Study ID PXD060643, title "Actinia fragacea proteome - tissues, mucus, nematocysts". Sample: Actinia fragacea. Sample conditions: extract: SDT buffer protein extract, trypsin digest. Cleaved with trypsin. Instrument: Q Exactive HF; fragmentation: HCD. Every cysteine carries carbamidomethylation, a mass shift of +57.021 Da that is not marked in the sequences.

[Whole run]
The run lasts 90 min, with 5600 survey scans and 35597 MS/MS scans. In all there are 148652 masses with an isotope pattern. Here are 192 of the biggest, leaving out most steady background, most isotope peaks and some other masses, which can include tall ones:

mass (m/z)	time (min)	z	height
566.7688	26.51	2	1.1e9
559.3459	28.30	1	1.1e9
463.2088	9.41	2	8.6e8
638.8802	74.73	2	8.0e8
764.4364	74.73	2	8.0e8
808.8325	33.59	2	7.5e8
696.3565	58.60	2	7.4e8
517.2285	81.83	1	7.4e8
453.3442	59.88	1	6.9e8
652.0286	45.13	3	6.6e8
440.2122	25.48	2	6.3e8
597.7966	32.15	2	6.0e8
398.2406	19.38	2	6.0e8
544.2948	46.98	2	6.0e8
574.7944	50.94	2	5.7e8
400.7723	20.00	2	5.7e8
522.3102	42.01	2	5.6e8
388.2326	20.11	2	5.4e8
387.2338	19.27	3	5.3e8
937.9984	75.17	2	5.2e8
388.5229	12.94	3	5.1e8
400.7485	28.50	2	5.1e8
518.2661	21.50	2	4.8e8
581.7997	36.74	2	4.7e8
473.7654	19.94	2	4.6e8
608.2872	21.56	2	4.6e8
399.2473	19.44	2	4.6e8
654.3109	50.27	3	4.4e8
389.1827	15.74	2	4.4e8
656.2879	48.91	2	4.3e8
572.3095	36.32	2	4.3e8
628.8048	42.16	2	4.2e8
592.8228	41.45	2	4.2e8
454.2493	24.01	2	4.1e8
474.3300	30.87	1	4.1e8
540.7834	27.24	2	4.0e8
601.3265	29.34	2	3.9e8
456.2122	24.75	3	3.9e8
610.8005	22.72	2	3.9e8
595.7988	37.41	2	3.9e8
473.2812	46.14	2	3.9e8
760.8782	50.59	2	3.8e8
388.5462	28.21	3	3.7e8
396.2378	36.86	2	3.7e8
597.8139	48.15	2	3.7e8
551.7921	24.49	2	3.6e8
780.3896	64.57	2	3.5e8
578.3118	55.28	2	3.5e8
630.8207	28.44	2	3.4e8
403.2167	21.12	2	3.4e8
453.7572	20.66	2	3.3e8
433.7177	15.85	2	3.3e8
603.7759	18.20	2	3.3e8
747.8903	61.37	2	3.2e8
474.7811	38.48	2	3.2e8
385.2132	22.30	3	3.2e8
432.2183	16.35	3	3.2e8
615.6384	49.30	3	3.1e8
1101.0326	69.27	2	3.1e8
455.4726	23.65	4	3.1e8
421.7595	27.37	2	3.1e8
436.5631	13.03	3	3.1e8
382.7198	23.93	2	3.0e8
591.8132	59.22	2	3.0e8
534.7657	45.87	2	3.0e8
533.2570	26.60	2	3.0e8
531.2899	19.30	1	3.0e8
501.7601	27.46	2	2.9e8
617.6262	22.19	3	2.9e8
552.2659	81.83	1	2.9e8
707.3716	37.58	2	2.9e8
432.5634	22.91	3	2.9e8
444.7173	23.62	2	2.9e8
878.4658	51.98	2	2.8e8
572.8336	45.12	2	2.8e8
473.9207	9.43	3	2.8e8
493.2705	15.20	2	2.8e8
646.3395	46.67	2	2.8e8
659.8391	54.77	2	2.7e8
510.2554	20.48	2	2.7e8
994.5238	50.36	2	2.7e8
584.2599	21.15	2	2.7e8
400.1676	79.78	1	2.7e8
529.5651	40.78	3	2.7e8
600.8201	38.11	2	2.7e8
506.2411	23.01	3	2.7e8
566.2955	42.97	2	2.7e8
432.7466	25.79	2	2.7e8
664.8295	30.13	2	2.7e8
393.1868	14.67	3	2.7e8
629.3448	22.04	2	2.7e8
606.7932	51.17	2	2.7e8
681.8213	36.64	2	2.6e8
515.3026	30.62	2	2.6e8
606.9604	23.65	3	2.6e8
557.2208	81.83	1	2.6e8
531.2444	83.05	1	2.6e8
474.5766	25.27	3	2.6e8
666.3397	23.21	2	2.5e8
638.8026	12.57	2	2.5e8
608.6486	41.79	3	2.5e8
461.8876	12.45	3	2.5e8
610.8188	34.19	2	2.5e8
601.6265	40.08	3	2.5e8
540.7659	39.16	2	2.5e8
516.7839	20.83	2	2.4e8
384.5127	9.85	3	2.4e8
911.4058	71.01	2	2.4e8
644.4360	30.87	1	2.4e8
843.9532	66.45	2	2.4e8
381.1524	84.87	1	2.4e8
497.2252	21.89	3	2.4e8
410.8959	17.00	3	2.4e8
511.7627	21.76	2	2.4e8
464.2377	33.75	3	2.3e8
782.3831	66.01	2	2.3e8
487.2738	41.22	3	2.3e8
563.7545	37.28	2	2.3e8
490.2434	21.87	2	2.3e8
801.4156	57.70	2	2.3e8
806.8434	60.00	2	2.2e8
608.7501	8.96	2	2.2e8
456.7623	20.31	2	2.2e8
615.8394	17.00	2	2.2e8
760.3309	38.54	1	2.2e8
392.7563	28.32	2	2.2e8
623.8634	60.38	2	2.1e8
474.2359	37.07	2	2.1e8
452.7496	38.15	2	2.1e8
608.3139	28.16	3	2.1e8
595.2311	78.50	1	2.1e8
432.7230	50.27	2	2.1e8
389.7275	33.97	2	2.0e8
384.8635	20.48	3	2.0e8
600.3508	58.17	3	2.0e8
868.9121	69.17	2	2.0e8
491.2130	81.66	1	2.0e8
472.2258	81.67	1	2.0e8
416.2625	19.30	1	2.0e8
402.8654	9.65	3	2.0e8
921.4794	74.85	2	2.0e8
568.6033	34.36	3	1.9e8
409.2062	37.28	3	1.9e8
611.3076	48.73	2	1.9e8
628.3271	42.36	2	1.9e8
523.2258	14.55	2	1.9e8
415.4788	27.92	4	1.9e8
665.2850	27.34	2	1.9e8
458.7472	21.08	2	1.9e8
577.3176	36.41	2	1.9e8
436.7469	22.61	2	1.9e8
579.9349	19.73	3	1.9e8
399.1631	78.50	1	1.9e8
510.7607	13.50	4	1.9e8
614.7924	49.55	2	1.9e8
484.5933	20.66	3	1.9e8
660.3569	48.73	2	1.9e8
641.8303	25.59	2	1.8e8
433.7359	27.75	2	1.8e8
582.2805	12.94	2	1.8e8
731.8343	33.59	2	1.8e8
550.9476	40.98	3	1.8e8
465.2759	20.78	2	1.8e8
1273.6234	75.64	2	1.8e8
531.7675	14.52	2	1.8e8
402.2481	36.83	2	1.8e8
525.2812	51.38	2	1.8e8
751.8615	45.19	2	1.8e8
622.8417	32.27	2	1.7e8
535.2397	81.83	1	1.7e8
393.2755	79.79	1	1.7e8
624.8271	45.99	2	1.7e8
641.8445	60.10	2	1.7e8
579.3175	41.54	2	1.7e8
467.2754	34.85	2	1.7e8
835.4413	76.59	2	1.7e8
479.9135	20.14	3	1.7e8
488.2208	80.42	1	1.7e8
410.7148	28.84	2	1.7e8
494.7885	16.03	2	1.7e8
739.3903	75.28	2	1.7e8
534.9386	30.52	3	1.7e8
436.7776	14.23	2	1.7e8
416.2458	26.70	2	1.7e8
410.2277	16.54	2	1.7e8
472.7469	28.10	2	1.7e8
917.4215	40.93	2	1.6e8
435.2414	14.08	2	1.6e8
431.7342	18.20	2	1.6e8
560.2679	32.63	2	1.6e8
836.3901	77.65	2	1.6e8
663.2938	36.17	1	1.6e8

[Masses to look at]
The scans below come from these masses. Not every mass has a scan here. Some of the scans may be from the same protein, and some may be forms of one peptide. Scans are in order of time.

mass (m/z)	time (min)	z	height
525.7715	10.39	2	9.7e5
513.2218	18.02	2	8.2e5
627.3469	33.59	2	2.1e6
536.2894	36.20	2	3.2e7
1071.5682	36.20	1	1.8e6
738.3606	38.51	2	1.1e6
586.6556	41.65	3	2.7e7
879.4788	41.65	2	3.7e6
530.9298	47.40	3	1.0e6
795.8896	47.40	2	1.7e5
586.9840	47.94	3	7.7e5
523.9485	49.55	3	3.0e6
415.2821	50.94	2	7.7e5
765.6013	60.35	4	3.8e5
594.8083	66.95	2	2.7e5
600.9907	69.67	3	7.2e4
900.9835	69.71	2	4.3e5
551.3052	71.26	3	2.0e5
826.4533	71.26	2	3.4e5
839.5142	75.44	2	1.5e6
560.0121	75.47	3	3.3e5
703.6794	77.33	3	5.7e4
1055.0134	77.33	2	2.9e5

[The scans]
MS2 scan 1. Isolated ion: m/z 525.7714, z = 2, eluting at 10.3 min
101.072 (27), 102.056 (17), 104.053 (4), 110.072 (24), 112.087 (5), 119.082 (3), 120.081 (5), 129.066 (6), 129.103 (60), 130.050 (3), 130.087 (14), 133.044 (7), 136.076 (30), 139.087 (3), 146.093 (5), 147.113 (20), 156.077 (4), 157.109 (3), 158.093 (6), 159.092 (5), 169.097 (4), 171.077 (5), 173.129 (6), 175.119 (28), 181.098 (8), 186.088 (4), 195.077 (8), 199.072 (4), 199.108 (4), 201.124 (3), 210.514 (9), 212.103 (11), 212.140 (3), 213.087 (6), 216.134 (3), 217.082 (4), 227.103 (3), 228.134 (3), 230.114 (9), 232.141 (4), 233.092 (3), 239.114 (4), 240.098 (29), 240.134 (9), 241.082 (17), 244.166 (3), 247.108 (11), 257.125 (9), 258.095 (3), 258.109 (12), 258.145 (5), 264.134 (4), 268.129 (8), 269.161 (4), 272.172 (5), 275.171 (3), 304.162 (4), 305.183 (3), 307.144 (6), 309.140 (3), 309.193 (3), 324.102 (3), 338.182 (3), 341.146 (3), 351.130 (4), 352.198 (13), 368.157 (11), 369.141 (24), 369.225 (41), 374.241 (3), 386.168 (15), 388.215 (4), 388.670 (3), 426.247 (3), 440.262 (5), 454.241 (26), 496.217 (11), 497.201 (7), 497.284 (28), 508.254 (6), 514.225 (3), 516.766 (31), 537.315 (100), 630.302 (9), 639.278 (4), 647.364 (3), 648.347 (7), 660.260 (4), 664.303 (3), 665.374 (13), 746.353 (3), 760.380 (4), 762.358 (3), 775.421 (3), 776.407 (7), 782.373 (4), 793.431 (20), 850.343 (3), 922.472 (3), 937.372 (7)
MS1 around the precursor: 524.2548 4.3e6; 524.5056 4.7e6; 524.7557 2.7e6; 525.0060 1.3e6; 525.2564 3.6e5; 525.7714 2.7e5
Peptide: QEQQPAPPR
Match confidence: 99%
Assigned peaks: 101.072 a1, 102.056 immonium E, 112.087 immonium R-NH3, 157.109 y1-H2O, 158.093 y1-NH3, 169.097 internal PA, 175.119 y1, 230.114 a2, 240.098 b2-H2O, 241.082 b2-NH3, 257.125 internal QQ, 258.109 b2, 269.161 y5^2+, 272.172 y2, 352.198 y3-NH3, 368.157 b3-H2O, 369.141 b3-NH3, 369.225 y3, 386.168 b3, 440.262 y4, 496.217 b4-H2O, 497.201 b4-NH3, 514.225 b4, 516.766 prec-H2O^2+, 537.315 y5, 648.347 y6-NH3, 664.303 b6-H2O, 665.374 y6, 776.407 y7-NH3, 793.431 y7, 922.472 y8

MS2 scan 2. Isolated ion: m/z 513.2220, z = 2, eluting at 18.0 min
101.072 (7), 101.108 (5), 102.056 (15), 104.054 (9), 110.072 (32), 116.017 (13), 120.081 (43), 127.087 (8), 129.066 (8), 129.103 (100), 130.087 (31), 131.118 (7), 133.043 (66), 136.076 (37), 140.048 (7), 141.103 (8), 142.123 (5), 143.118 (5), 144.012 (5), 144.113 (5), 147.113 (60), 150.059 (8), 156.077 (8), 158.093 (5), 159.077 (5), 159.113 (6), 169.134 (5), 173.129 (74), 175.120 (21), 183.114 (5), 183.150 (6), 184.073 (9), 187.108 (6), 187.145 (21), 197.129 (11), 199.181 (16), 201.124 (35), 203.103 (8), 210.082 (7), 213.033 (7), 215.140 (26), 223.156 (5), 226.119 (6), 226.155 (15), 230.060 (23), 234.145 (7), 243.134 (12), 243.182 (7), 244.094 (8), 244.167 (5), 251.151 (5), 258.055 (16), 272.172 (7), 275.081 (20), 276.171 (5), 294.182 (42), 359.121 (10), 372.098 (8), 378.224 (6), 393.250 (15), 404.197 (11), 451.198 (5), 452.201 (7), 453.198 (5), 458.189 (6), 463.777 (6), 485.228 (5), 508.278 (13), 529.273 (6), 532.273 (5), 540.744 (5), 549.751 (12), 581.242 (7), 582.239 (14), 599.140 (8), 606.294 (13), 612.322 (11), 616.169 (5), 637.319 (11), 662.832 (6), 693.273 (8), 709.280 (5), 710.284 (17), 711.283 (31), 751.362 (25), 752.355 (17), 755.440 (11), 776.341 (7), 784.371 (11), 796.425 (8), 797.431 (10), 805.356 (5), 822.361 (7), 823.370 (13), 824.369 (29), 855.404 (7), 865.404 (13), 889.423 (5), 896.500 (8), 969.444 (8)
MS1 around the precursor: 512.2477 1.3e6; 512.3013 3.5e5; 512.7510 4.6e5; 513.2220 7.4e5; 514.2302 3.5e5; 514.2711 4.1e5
Peptide: CNNEDVFK
Match confidence: 99%
Assigned peaks: 101.108 immonium K, 102.056 immonium E, 120.081 immonium F, 129.103 y1-H2O, 130.087 y1-NH3, 133.043 a1, 147.113 y1, 258.055 b2-NH3, 275.081 b2, 276.171 y2-H2O, 294.182 y2, 359.121 internal NED, 372.098 b3-NH3, 393.250 y3, 458.189 internal NEDV, 508.278 y4, 616.169 b5-NH3, 637.319 y5, 751.362 y6, 865.404 y7

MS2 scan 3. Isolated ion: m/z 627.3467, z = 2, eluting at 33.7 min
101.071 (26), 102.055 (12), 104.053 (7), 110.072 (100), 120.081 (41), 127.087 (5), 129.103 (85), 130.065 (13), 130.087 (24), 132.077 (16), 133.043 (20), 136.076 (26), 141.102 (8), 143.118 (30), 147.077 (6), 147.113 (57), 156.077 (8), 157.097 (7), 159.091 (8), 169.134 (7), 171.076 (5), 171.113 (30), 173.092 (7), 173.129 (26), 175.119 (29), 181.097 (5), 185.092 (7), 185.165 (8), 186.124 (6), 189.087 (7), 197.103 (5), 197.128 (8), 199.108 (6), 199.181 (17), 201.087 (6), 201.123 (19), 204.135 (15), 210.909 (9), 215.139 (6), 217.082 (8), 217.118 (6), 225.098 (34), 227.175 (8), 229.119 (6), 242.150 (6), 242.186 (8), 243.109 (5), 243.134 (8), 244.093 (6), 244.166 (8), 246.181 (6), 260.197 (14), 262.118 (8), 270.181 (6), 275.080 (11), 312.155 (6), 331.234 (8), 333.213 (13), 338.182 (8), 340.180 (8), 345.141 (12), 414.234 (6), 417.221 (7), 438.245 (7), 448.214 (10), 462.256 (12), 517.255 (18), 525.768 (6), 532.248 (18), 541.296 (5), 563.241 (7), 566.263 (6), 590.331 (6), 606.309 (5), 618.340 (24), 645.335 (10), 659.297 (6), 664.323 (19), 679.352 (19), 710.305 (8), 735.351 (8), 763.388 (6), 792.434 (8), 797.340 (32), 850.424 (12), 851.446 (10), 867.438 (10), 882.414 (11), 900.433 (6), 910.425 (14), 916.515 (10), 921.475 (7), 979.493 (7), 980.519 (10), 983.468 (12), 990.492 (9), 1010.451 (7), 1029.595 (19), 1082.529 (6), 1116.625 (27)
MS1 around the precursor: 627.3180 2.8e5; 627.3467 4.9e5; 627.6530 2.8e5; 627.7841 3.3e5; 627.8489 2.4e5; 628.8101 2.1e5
Peptide: HSLNNLIESVK
Match confidence: 99%
Assigned peaks: 102.055 immonium E, 110.072 immonium H, 129.103 y1-H2O, 130.087 y1-NH3, 147.113 y1, 197.103 a2, 225.098 b2, 246.181 y2, 333.213 y3, 338.182 b3, 340.180 b6^2+, 462.256 y4, 566.263 b5, 618.340 prec-H2O^2+, 679.352 b6, 792.434 b7, 916.515 y8, 921.475 b8, 990.492 b9-H2O, 1029.595 y9, 1116.625 y10

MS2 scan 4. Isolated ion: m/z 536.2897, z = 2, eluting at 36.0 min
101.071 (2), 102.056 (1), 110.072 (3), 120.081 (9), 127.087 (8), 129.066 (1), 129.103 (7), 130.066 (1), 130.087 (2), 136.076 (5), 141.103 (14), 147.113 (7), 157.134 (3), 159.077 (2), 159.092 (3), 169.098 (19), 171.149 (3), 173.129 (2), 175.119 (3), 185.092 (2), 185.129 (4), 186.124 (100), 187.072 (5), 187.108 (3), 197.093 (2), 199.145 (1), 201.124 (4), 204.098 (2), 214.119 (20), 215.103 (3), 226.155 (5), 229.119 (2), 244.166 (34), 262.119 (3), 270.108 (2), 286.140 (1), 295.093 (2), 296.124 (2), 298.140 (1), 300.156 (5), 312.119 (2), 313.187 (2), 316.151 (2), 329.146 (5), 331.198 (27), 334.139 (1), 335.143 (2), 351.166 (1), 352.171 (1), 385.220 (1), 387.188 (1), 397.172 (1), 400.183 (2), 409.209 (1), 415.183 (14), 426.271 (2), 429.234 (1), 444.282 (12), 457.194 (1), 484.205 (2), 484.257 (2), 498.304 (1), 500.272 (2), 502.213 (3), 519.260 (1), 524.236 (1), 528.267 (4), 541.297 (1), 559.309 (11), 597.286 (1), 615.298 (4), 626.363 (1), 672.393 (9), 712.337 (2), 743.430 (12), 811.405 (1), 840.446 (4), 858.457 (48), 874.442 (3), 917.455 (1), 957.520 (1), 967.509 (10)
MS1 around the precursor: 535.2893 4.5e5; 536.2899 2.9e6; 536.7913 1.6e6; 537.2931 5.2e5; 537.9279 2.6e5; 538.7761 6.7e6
Peptide: NVDALDISPK
Match confidence: 99%
Assigned peaks: 129.103 y1-H2O, 130.087 y1-NH3, 147.113 y1, 157.134 internal AL-CO, 159.077 internal DA-CO, 173.129 internal IS-CO, 185.092 internal SP, 185.129 internal AL, 186.124 a2, 187.072 internal DA, 187.108 internal VD-CO, 197.093 b2-NH3, 201.124 internal IS, 214.119 b2, 215.103 internal VD, 226.155 y2-H2O, 229.119 internal LD, 244.166 y2, 286.140 internal VDA, 298.140 internal DIS-H2O, 300.156 internal DAL, 312.119 b3-NH3, 313.187 y3-H2O, 316.151 internal DIS, 329.146 b3, 331.198 y3, 400.183 b4, 415.183 internal DALD, 426.271 y4-H2O, 429.234 internal LDIS, 444.282 y4, 541.297 y5-H2O, 559.309 y5, 672.393 y6, 743.430 y7, 840.446 y8-H2O, 858.457 y8, 957.520 y9
Likely co-fragmented peptide: LRDLQQNFDAQVAEHAER, charge 4, m/z 535.77; its peaks: 175.119 y1, 385.220 b3, 498.304 b4, 626.363 b5, 712.337 y6, 811.405 y7

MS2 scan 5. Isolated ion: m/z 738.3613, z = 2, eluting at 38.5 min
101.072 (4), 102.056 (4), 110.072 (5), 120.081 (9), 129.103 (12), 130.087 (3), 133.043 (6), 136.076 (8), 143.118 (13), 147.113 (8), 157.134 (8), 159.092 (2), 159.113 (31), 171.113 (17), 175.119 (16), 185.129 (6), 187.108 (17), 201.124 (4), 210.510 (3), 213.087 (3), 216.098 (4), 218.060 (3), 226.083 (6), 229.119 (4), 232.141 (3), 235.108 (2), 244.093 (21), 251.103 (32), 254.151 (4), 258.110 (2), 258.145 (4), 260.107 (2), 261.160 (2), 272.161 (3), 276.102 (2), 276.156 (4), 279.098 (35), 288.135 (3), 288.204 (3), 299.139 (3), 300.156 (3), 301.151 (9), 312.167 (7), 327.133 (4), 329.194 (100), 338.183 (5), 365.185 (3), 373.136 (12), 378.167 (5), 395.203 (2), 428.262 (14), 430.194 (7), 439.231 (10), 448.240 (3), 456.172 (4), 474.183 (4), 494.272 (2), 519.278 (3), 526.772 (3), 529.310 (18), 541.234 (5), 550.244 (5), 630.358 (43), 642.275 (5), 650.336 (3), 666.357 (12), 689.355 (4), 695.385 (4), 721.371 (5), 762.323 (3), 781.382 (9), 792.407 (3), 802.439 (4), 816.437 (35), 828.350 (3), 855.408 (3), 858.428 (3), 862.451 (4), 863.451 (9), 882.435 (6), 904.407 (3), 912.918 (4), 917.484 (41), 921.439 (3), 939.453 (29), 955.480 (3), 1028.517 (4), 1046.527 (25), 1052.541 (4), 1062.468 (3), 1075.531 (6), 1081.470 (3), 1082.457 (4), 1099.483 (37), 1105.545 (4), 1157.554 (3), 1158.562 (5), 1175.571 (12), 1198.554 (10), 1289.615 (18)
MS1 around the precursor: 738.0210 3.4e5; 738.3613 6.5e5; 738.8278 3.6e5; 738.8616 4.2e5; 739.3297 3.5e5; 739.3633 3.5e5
Peptide: SVNEETWTTVPGR
Match confidence: 99%
Assigned peaks: 102.056 immonium E, 159.092 immonium W, 159.113 a2, 175.119 y1, 187.108 b2, 201.124 internal TV, 216.098 internal NE-CO, 226.083 internal NE-H2O, 232.141 y2, 244.093 internal NE, 254.151 internal VPG, 288.135 internal TW, 301.151 b3, 312.167 y3-NH3, 329.194 y3, 373.136 internal NEE, 428.262 y4, 430.194 b4, 474.183 internal NEET, 529.310 y5, 630.358 y6, 642.275 b6-H2O, 816.437 y7, 828.350 b7-H2O, 917.484 y8, 1028.517 y9-H2O, 1046.527 y9, 1157.554 y10-H2O, 1175.571 y10, 1289.615 y11

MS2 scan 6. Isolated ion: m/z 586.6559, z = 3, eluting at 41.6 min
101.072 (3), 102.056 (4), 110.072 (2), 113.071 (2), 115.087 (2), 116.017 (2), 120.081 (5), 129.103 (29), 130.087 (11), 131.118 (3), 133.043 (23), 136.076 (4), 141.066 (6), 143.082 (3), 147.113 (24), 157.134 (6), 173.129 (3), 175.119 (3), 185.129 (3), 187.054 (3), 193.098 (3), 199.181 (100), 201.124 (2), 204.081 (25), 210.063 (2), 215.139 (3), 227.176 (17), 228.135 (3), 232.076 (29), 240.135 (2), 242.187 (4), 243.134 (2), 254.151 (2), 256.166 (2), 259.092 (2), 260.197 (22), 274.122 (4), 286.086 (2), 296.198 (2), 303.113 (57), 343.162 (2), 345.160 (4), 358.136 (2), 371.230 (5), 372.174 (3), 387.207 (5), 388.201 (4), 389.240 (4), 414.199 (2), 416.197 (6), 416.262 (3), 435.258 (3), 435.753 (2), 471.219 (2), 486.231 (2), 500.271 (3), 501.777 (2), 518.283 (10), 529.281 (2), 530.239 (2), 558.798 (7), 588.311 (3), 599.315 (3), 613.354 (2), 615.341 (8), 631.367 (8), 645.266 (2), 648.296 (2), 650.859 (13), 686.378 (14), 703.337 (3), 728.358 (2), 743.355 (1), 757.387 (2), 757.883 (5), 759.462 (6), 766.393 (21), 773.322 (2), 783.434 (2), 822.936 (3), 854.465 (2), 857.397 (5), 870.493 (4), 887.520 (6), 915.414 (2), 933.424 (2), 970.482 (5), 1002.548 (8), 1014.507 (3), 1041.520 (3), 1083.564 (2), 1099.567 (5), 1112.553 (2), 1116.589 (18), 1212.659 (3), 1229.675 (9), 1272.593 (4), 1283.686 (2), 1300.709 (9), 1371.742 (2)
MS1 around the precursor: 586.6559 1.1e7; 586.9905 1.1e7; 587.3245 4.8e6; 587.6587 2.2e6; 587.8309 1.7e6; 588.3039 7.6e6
Peptide: IICAALNDQKIEEIK
Match confidence: 99%
Assigned peaks: 101.072 immonium Q, 102.056 immonium E, 115.087 internal AA-CO, 129.103 y1-H2O, 130.087 y1-NH3, 133.043 immonium C(cam), 143.082 internal AA, 147.113 y1, 157.134 internal AL-CO, 185.129 internal AL, 199.181 a2, 204.081 internal CA-CO, 215.139 internal IE-CO, 227.176 b2, 228.135 internal LN, 232.076 internal CA, 242.187 y2-H2O, 243.134 internal IE, 256.166 internal AAL, 259.092 internal EE, 260.197 y2, 274.122 internal IC, 303.113 internal CAA, 343.162 internal LND, 345.160 internal ICA, 358.136 internal NDQ, 371.230 y3-H2O, 372.174 internal IEE, 387.207 b3, 389.240 y3, 414.199 internal ALND, 416.197 internal ICAA, 435.258 y7-H2O^2+, 435.753 y7-NH3^2+, 471.219 internal LNDQ, 486.231 internal NDQK, 500.271 y4-H2O, 501.777 y8^2+, 518.283 y4, 529.281 b5, 558.798 y9^2+, 613.354 y5-H2O, 615.341 y10^2+, 631.367 y5, 650.859 y11^2+, 686.378 y12^2+, 757.387 y13-H2O^2+, 757.883 y13-NH3^2+, 759.462 y6, 766.393 y13^2+, 822.936 y14^2+, 870.493 y7-NH3, 887.520 y7, 1002.548 y8, 1099.567 y9-NH3, 1116.589 y9, 1212.659 y10-NH3, 1229.675 y10, 1283.686 y11-NH3, 1300.709 y11, 1371.742 y12

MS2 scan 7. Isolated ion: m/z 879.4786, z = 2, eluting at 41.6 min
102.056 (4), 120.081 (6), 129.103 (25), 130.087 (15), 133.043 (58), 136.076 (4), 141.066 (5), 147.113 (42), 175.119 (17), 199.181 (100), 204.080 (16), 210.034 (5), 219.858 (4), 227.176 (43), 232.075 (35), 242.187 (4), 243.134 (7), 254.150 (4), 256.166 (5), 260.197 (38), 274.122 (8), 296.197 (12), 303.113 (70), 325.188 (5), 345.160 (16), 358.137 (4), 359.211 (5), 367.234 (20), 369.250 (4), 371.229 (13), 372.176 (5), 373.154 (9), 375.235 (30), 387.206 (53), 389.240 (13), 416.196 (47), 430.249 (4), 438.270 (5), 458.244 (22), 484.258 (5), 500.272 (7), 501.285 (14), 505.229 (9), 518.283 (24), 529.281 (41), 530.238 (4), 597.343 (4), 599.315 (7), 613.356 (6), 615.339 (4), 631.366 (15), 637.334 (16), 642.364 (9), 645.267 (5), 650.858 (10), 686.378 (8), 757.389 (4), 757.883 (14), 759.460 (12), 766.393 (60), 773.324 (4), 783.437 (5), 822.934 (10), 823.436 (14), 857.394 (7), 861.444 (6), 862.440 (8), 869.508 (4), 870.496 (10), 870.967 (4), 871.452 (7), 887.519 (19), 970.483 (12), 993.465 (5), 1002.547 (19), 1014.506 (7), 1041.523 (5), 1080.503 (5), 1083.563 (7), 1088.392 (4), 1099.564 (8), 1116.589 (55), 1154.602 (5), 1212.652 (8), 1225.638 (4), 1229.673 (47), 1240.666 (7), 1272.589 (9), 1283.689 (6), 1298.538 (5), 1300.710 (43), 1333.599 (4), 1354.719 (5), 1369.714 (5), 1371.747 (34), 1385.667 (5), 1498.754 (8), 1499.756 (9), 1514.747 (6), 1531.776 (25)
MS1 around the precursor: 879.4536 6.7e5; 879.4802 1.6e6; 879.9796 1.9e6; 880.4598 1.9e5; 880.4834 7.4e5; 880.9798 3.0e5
Same neutral mass as scan 6, at another charge and at about the same time. The peaks in common include scan 6's y10, y10^2+, y11, y11^2+, y12, y12^2+, y13^2+ and y14^2+.
Peptide: IICAALNDQKIEEIK
Match confidence: 99%
Assigned peaks: 102.056 immonium E, 129.103 y1-H2O, 130.087 y1-NH3, 133.043 immonium C(cam), 147.113 y1, 199.181 a2, 204.080 internal CA-CO, 227.176 b2, 232.075 internal CA, 242.187 y2-H2O, 243.134 internal IE, 256.166 internal AAL, 260.197 y2, 274.122 internal IC, 303.113 internal CAA, 345.160 internal ICA, 358.137 internal NDQ, 359.211 a3, 371.229 y3-H2O, 372.176 internal IEE, 387.206 b3, 389.240 y3, 416.196 internal ICAA, 430.249 a4, 458.244 b4, 500.272 y4-H2O, 501.285 a5, 518.283 y4, 529.281 b5, 613.356 y5-H2O, 615.339 y10^2+, 631.366 y5, 642.364 b6, 650.858 y11^2+, 686.378 y12^2+, 757.389 y13-H2O^2+, 757.883 y13-NH3^2+, 759.460 y6, 766.393 y13^2+, 822.934 y14^2+, 823.436 y14^2+ iso1, 869.508 y7-H2O, 870.496 y7-NH3, 870.967 prec-NH3^2+, 887.519 y7, 1002.547 y8, 1099.564 y9-NH3, 1116.589 y9, 1212.652 y10-NH3, 1229.673 y10, 1240.666 b11, 1283.689 y11-NH3, 1300.710 y11, 1354.719 y12-NH3, 1369.714 b12, 1371.747 y12, 1498.754 b13, 1499.756 b13 iso1, 1514.747 y13-NH3, 1531.776 y13

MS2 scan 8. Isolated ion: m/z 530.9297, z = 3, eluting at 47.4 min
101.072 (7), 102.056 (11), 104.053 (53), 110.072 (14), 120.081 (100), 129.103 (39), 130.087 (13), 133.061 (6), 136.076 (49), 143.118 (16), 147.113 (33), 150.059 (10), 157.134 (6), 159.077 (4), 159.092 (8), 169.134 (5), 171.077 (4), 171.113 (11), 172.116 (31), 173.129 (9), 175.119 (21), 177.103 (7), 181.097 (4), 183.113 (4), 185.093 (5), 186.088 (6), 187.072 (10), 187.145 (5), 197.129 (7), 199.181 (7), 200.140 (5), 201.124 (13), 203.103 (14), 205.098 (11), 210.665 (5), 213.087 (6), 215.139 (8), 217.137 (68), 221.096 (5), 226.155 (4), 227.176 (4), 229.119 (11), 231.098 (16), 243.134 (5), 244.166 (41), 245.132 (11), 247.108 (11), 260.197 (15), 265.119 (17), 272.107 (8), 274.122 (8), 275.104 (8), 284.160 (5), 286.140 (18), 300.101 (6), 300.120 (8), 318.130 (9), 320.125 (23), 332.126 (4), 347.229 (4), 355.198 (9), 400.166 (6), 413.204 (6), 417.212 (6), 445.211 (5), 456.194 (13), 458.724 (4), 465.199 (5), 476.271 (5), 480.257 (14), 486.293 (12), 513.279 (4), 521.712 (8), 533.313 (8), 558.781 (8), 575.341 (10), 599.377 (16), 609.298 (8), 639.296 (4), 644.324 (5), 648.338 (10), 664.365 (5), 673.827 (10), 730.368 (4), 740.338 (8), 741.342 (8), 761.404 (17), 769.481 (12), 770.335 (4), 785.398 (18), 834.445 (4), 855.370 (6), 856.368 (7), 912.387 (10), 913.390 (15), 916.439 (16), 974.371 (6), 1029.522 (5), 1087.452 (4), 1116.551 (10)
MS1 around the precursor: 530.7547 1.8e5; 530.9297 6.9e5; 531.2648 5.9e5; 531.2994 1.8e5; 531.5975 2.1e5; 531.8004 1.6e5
Peptide: MLTESIMHDCIIK
Match confidence: 99%
Assigned peaks: 102.056 immonium E, 104.053 immonium M, 110.072 immonium H, 129.103 y1-H2O, 130.087 y1-NH3, 147.113 y1, 187.145 y3^2+, 217.137 a2, 245.132 b2, 260.197 y2, 300.120 internal TES-H2O, 318.130 internal TES, 458.724 y7^2+, 533.313 y4, 558.781 y9^2+, 648.338 y5, 673.827 y11^2+, 730.368 y12^2+, 785.398 y6, 916.439 y7, 1029.522 y8, 1116.551 y9

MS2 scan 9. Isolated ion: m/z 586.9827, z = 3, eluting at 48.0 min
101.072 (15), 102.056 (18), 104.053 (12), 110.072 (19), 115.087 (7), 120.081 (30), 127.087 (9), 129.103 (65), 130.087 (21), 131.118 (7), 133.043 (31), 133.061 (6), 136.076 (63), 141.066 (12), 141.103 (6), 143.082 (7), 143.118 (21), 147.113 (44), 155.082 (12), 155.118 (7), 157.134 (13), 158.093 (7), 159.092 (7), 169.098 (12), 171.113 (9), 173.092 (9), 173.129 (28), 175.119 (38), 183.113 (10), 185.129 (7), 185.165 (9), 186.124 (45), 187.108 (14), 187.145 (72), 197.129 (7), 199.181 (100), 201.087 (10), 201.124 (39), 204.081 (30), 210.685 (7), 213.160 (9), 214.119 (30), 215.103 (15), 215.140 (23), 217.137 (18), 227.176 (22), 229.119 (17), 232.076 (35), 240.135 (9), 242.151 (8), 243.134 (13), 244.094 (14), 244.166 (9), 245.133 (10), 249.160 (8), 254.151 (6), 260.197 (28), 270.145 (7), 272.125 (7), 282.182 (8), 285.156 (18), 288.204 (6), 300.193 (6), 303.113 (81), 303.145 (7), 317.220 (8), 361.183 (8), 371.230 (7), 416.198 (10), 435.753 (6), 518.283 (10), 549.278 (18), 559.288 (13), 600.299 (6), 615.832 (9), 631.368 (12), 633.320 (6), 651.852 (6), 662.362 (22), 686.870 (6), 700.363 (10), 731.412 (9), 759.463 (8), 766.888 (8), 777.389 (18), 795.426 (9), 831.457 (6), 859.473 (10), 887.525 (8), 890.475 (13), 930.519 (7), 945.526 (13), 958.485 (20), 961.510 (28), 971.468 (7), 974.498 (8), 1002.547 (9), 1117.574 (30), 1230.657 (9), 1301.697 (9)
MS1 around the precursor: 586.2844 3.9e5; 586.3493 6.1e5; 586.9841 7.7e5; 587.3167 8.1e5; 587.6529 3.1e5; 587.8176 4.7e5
Against scan 6, the neutral mass is about 0.98 Da heavier. Shared peaks include that scan's b2, y1, y2, y4, y5, y6, y7 and y8. Moved by the same mass, divided by the ion's charge: that scan's y9 to 1117.574, y9^2+ to 559.288, y10 to 1230.657, y10^2+ to 615.832, y11 to 1301.697.
Peptide: IICAALN[Deamidated]DQKIEEIK
Match confidence: 99%
Assigned peaks: 101.072 immonium Q, 102.056 immonium E, 129.103 y1-H2O, 130.087 y1-NH3, 133.043 immonium C(cam), 147.113 y1, 199.181 a2, 227.176 b2, 260.197 y2, 303.113 internal CAA, 371.230 y3-H2O, 416.198 internal ICAA, 435.753 y7-NH3^2+, 518.283 y4, 559.288 y9^2+, 615.832 y10^2+, 631.368 y5, 686.870 y12^2+, 759.463 y6, 766.888 y13^2+, 887.525 y7, 1002.547 y8, 1117.574 y9, 1230.657 y10, 1301.697 y11

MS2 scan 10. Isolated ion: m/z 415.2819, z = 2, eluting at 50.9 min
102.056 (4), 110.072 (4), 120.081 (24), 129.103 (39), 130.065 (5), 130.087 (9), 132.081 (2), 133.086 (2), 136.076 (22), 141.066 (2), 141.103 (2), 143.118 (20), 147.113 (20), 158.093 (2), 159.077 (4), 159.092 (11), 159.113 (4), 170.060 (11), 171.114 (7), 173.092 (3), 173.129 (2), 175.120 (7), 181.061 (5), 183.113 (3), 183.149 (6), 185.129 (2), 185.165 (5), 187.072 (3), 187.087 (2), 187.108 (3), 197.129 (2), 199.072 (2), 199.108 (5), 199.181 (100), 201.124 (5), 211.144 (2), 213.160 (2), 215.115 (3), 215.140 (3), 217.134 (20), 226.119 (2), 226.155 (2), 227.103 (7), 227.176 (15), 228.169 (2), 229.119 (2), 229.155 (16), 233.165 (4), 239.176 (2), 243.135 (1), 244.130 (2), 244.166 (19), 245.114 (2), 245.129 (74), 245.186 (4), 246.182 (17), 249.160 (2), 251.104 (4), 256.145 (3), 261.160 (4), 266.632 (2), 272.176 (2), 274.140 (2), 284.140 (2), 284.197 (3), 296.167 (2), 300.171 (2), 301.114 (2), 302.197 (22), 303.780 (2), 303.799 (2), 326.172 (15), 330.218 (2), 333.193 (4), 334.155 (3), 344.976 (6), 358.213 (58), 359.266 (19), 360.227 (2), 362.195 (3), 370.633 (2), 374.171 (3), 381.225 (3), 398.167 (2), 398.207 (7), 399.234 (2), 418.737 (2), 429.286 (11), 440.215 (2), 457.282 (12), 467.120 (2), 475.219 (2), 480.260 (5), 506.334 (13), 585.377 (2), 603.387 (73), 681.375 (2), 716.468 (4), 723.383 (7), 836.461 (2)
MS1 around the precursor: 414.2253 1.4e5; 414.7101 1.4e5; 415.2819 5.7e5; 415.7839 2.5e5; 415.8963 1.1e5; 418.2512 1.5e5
Peptide: IIPFIVK
Match confidence: 99%
Assigned peaks: 120.081 immonium F, 129.103 y1-H2O, 130.087 y1-NH3, 147.113 y1, 199.181 a2, 227.176 b2, 228.169 y2-H2O, 229.155 y2-NH3, 246.182 y2, 302.197 y5^2+, 358.213 internal IPF, 359.266 y3, 360.227 internal FIV, 457.282 internal PFIV, 506.334 y4, 603.387 y5, 716.468 y6

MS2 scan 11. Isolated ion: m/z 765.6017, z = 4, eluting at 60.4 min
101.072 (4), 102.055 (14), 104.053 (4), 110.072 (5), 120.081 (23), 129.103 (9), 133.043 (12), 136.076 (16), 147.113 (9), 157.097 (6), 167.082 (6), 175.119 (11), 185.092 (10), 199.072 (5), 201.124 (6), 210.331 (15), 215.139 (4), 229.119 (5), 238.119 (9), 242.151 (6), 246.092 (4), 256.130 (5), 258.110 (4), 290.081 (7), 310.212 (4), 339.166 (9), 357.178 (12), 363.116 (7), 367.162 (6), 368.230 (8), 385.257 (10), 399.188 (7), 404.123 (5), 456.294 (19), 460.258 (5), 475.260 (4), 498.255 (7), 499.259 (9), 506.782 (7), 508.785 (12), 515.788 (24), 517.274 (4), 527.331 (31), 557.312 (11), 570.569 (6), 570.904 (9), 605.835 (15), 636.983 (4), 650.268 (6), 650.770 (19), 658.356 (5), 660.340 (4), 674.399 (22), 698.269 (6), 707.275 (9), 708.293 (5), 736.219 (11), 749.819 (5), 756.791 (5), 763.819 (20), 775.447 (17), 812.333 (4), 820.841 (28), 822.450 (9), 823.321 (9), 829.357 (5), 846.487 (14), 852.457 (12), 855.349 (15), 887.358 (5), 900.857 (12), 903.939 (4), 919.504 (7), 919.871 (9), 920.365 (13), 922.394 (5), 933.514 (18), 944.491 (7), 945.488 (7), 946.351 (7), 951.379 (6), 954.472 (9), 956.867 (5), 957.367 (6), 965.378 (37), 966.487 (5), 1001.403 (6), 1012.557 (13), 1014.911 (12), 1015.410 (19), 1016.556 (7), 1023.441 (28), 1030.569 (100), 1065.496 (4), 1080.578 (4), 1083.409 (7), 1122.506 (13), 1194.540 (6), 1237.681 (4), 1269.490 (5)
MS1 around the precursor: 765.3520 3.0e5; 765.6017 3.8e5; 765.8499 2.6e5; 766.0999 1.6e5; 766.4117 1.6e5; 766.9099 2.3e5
Peptide: unknown

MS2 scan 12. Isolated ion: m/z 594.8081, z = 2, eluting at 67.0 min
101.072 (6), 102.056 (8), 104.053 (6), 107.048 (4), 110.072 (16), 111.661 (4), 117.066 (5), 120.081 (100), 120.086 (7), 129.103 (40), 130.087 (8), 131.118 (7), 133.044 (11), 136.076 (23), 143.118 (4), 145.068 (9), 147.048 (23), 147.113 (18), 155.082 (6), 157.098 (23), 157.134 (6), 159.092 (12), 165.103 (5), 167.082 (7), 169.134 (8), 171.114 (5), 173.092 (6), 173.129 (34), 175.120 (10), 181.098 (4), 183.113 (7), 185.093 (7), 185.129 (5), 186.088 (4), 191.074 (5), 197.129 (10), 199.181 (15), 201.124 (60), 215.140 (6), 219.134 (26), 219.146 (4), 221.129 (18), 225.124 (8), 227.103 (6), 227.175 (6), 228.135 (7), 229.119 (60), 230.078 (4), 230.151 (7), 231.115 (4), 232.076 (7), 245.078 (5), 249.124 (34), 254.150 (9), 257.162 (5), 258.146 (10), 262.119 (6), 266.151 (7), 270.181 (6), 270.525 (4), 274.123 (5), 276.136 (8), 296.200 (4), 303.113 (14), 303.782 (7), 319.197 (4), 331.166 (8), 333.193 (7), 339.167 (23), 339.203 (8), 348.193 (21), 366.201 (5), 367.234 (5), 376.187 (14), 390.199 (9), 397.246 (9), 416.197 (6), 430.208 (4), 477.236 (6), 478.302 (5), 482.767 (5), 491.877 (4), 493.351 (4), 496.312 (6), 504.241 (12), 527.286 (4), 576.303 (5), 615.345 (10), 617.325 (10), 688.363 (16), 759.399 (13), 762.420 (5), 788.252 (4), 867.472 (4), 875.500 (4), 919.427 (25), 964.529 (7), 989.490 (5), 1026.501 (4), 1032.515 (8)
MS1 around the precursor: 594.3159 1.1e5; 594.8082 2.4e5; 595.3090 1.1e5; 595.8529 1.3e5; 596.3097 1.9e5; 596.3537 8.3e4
Peptide: [Carbamyl]-IICAALNDQK
Match confidence: 90%
Assigned peaks: 101.072 immonium Q, 129.103 a1, 130.087 y1-NH3, 133.044 immonium C(cam), 147.113 y1, 157.098 b1, 257.162 y2-H2O, 258.146 y2-NH3, 270.181 b2, 390.199 y3, 430.208 b3, 504.241 y4, 617.325 y5, 688.363 y6, 759.399 y7, 919.427 y8, 1032.515 y9

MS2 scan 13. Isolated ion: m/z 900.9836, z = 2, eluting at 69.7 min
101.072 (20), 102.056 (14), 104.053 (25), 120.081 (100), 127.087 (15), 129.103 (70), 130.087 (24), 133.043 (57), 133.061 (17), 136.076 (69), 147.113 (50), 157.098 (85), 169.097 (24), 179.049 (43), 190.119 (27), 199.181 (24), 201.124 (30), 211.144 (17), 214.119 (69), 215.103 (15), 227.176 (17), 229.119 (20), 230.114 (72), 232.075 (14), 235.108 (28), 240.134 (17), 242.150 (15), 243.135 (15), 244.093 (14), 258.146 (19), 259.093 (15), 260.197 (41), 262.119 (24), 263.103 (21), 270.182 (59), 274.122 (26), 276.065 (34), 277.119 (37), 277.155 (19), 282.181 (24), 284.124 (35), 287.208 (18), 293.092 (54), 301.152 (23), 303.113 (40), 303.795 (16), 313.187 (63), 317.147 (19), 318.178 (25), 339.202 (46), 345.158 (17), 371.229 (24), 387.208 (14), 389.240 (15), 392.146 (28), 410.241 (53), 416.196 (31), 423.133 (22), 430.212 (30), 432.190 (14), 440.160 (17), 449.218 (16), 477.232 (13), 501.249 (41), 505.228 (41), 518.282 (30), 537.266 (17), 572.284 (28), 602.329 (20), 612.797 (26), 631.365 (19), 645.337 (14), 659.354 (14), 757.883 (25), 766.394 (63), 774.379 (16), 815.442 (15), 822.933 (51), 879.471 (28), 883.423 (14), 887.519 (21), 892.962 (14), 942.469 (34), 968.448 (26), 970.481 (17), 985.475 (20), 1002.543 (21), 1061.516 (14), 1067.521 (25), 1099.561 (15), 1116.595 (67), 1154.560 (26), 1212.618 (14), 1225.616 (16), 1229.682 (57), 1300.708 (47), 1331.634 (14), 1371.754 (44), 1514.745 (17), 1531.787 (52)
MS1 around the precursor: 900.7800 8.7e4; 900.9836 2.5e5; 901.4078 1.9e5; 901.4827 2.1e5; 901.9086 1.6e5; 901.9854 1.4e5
Compared with scan 6, the neutral mass is about 43.01 Da heavier. The peaks in common include scan 6's y7, y8, y9, y10, y11, y12, y13^2+ and y14^2+. Moved by the same mass: scan 6's b2 to 270.182, b3 to 430.212, b5 to 572.284.
Peptide: [Carbamyl]-IICAALNDQKIEEIK
Match confidence: 90%
Assigned peaks: 101.072 immonium Q, 102.056 immonium E, 129.103 a1, 130.087 y1-NH3, 133.043 immonium C(cam), 147.113 y1, 157.098 b1, 260.197 y2, 270.182 b2, 303.113 internal CAA, 345.158 internal ICA, 371.229 y3-H2O, 389.240 y3, 416.196 internal ICAA, 430.212 b3, 501.249 b4, 518.282 y4, 572.284 b5, 631.365 y5, 757.883 y13-NH3^2+, 766.394 y13^2+, 822.933 y14^2+, 887.519 y7, 1002.543 y8, 1099.561 y9-NH3, 1116.595 y9, 1229.682 y10, 1300.708 y11, 1371.754 y12, 1514.745 y13-NH3, 1531.787 y13

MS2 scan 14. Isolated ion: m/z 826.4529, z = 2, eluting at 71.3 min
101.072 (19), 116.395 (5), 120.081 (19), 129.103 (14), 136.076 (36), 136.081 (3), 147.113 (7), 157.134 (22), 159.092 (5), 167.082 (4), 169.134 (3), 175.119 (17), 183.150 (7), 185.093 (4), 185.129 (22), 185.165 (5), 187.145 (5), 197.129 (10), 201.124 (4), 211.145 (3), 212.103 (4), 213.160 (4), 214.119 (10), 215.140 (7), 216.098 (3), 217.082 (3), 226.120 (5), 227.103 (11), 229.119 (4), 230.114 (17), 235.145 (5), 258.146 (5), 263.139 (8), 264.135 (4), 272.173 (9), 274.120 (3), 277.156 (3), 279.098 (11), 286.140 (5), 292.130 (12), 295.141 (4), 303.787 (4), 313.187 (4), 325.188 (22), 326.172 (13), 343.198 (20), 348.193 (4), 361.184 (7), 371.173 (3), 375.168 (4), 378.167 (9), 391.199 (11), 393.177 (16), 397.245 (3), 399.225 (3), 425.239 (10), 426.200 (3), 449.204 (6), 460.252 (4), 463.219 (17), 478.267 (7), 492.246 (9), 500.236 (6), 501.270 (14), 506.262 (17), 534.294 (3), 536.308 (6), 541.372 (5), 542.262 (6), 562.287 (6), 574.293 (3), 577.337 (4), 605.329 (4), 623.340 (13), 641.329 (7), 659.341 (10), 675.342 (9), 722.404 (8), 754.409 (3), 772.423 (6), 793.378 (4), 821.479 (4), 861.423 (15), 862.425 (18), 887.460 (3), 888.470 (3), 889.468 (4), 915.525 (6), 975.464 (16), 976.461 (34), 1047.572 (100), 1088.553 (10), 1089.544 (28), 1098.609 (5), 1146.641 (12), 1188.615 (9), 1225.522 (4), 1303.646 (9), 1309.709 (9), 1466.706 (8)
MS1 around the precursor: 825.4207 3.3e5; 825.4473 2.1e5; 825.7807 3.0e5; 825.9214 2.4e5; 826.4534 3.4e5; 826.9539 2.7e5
Peptide: ITQYVPEVVSFIEK
Match confidence: 99%
Assigned peaks: 101.072 immonium Q, 120.081 immonium F, 129.103 y1-H2O, 136.076 immonium Y, 147.113 y1, 187.145 a2, 197.129 b2-H2O, 215.140 b2, 258.146 y2-H2O, 325.188 b3-H2O, 326.172 b3-NH3, 343.198 b3, 375.168 internal TQY-H2O, 391.199 internal QYV, 393.177 internal TQY, 425.239 internal VPEV, 478.267 a4, 492.246 internal TQYV, 506.262 b4, 536.308 y4, 577.337 a5, 605.329 b5, 623.340 y5, 659.341 internal PEVVSF, 722.404 y6, 821.479 y7, 1047.572 y9, 1146.641 y10, 1309.709 y11
Likely co-fragmented peptide: AIYDVINWTNVADR, charge 2, m/z 825.42; its peaks: 175.119 y1, 185.129 b2, 348.193 b3, 361.184 y3, 460.252 y4, 463.219 b4, 562.287 b5, 574.293 y5, 675.342 y6, 861.423 y7, 975.464 y8, 1088.553 y9

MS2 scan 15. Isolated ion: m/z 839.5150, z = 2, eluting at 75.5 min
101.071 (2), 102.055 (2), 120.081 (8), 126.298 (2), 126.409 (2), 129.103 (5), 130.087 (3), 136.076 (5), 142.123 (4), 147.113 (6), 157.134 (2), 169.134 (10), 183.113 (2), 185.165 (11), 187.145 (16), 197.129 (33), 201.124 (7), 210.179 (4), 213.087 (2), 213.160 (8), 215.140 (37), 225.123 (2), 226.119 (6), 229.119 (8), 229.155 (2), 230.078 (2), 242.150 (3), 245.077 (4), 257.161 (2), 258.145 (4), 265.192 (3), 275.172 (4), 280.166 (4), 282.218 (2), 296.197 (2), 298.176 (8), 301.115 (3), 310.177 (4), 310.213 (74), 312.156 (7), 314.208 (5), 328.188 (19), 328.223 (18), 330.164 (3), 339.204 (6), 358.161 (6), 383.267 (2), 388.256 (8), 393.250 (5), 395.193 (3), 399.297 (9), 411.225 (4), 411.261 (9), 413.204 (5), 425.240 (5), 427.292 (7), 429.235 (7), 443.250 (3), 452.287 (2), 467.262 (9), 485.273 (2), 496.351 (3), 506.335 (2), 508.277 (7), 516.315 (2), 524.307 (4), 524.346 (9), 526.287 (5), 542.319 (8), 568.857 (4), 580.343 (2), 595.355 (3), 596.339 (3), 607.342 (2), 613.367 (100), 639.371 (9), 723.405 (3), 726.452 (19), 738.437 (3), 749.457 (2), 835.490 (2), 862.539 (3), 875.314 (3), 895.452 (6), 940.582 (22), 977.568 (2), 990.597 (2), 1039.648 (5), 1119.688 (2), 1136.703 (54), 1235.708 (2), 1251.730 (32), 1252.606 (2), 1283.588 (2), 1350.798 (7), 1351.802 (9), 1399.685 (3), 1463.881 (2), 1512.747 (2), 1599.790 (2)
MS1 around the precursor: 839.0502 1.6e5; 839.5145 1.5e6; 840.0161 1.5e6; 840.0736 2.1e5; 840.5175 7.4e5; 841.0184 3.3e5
Peptide: LTLVDPVTLLPQLQK
Match confidence: 99%
Assigned peaks: 101.071 immonium Q, 129.103 y1-H2O, 130.087 y1-NH3, 147.113 y1, 183.113 internal VT-H2O, 185.165 internal LV-CO, 187.145 a2, 197.129 b2-H2O, 201.124 internal VT, 213.087 internal DP, 213.160 internal LV, 215.140 b2, 226.119 internal PQ, 242.150 internal QL, 257.161 y2-H2O, 258.145 y2-NH3, 275.172 y2, 280.166 internal PVT-H2O, 296.197 internal TLV-H2O, 298.176 internal PVT, 310.213 b3-H2O, 312.156 internal VDP, 314.208 internal TLV, 328.188 internal LVD, 328.223 b3, 339.204 internal LPQ, 388.256 y3, 399.297 a4, 411.225 internal VDPV, 411.261 internal PVTL, 413.204 internal DPVT, 425.240 internal LVDP, 427.292 b4, 429.235 internal TLVD, 452.287 internal LLPQ, 467.262 internal PQLQ, 516.315 y4, 524.307 b5-H2O, 524.346 internal PVTLL, 542.319 b5, 568.857 y10^2+, 596.339 y5-NH3, 613.367 y5, 639.371 b6, 726.452 y6, 738.437 b7, 940.582 y8, 1039.648 y9, 1119.688 y10-NH3, 1136.703 y10, 1251.730 y11, 1350.798 y12, 1351.802 y12 iso1, 1463.881 y13

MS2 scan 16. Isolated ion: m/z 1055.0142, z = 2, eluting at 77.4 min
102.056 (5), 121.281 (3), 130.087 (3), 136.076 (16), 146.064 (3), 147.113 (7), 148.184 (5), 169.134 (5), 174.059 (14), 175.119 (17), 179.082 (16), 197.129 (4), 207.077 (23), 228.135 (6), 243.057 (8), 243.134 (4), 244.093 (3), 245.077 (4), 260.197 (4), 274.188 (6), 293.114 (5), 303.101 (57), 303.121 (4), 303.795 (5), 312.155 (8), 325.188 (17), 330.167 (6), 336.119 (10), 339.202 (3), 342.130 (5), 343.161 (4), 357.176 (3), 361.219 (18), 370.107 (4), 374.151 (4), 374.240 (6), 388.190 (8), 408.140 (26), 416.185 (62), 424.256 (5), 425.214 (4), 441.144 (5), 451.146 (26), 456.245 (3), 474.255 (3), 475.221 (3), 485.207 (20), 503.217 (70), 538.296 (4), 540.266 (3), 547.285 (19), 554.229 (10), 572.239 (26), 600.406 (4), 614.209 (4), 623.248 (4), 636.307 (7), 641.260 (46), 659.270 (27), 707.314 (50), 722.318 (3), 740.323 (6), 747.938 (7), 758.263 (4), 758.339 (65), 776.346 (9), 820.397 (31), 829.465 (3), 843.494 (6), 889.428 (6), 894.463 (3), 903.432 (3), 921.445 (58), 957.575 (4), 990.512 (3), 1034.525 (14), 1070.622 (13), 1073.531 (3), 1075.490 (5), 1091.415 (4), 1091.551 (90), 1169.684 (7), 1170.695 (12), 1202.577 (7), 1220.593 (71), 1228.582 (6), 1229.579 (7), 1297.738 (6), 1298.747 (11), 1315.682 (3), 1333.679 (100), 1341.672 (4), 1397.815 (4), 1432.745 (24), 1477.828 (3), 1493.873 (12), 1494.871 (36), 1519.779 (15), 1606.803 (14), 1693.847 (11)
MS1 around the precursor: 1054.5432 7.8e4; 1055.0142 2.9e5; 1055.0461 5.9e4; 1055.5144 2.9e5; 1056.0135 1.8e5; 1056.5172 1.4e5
Peptide: [Acetyl]-MELSSSVIEGLTLCGESVR
Match confidence: 99%
Assigned peaks: 102.056 immonium E, 146.064 a1, 174.059 b1, 175.119 y1, 243.134 internal EL, 274.188 y2, 303.101 b2, 312.155 internal ELS-H2O, 330.167 internal ELS, 361.219 y3, 388.190 a3, 416.185 b3, 475.221 a4, 485.207 b4-H2O, 503.217 b4, 547.285 y5, 572.239 b5-H2O, 659.270 b6-H2O, 707.314 y6, 758.339 b7-H2O, 776.346 b7, 820.397 y7, 889.428 b8, 903.432 y8-H2O, 921.445 y8, 1034.525 y9, 1073.531 y10-H2O, 1075.490 b10, 1091.551 y10, 1202.577 y11-H2O, 1220.593 y11, 1333.679 y12, 1432.745 y13, 1519.779 y14, 1606.803 y15, 1693.847 y16

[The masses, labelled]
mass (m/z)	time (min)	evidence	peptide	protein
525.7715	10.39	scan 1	QEQQPAPPR	Eukaryotic translation initiation factor 4 gamma 2 (A0A6P8HAW6)
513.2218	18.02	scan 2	CNNEDVFK	Eukaryotic translation initiation factor 4 gamma 2 (A0A6P8HAW6)
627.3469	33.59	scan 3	HSLNNLIESVK	60S ribosomal protein L7a (A0A6P8I3M9)
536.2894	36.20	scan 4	NVDALDISPK	Methyltransferase-like protein 27 (A0A6P8IHB2)
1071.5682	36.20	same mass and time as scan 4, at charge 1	NVDALDISPK	Methyltransferase-like protein 27 (A0A6P8IHB2)
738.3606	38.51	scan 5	SVNEETWTTVPGR	Eukaryotic translation initiation factor 4 gamma 2 (A0A6P8HAW6)
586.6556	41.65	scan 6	IICAALNDQKIEEIK	Methyltransferase-like protein 27 (A0A6P8IHB2)
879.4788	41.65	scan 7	IICAALNDQKIEEIK	Methyltransferase-like protein 27 (A0A6P8IHB2)
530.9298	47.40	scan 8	MLTESIMHDCIIK	Eukaryotic translation initiation factor 4 gamma 2 (A0A6P8HAW6)
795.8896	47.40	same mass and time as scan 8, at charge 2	MLTESIMHDCIIK	Eukaryotic translation initiation factor 4 gamma 2 (A0A6P8HAW6)
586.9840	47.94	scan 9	IICAALN[Deamidated]DQKIEEIK	Methyltransferase-like protein 27 (A0A6P8IHB2)
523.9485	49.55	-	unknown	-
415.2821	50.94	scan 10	IIPFIVK	Cullin-associated NEDD8-dissociated protein 1-like isoform X1 (A0A6P8I7D8)
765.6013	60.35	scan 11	unknown	-
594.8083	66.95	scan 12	[Carbamyl]-IICAALNDQK	Methyltransferase-like protein 27 (A0A6P8IHB2)
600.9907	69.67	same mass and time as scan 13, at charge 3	[Carbamyl]-IICAALNDQKIEEIK	Methyltransferase-like protein 27 (A0A6P8IHB2)
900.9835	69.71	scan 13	[Carbamyl]-IICAALNDQKIEEIK	Methyltransferase-like protein 27 (A0A6P8IHB2)
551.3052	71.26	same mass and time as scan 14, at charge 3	ITQYVPEVVSFIEK	Cysteine--tRNA ligase, cytoplasmic (A0A6P8HY84)
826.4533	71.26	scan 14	ITQYVPEVVSFIEK	Cysteine--tRNA ligase, cytoplasmic (A0A6P8HY84)
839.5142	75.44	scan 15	LTLVDPVTLLPQLQK	Cullin-associated NEDD8-dissociated protein 1-like isoform X1 (A0A6P8I7D8)
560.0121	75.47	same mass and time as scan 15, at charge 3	LTLVDPVTLLPQLQK	Cullin-associated NEDD8-dissociated protein 1-like isoform X1 (A0A6P8I7D8)
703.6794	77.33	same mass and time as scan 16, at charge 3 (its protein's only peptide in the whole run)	[Acetyl]-MELSSSVIEGLTLCGESVR	COMM domain-containing protein 3 (A0A6P8J936) (rests on one peptide)
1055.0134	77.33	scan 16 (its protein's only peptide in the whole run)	[Acetyl]-MELSSSVIEGLTLCGESVR	COMM domain-containing protein 3 (A0A6P8J936) (rests on one peptide)

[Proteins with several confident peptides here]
- Scans 1, 2, 5 and 8: 4 peptides of Eukaryotic translation initiation factor 4 gamma 2 (LOC116289948, A0A6P8HAW6, Actinia tenebrosa). These scans cover residues 197-205, 919-931, 1051-1063 and 1437-1444 of its 1578 residues.
- Scans 4, 6, 7, 9, 12 and 13: 3 peptides of Methyltransferase-like protein 27 (LOC116301139, A0A6P8IHB2, Actinia tenebrosa). These scans cover residues 90-99 and 113-127 of its 224 residues.
- Scans 10 and 15: 2 peptides of Cullin-associated NEDD8-dissociated protein 1-like isoform X1 (LOC116298808, A0A6P8I7D8, Actinia tenebrosa). These scans cover residues 254-260 and 961-975 of its 1231 residues.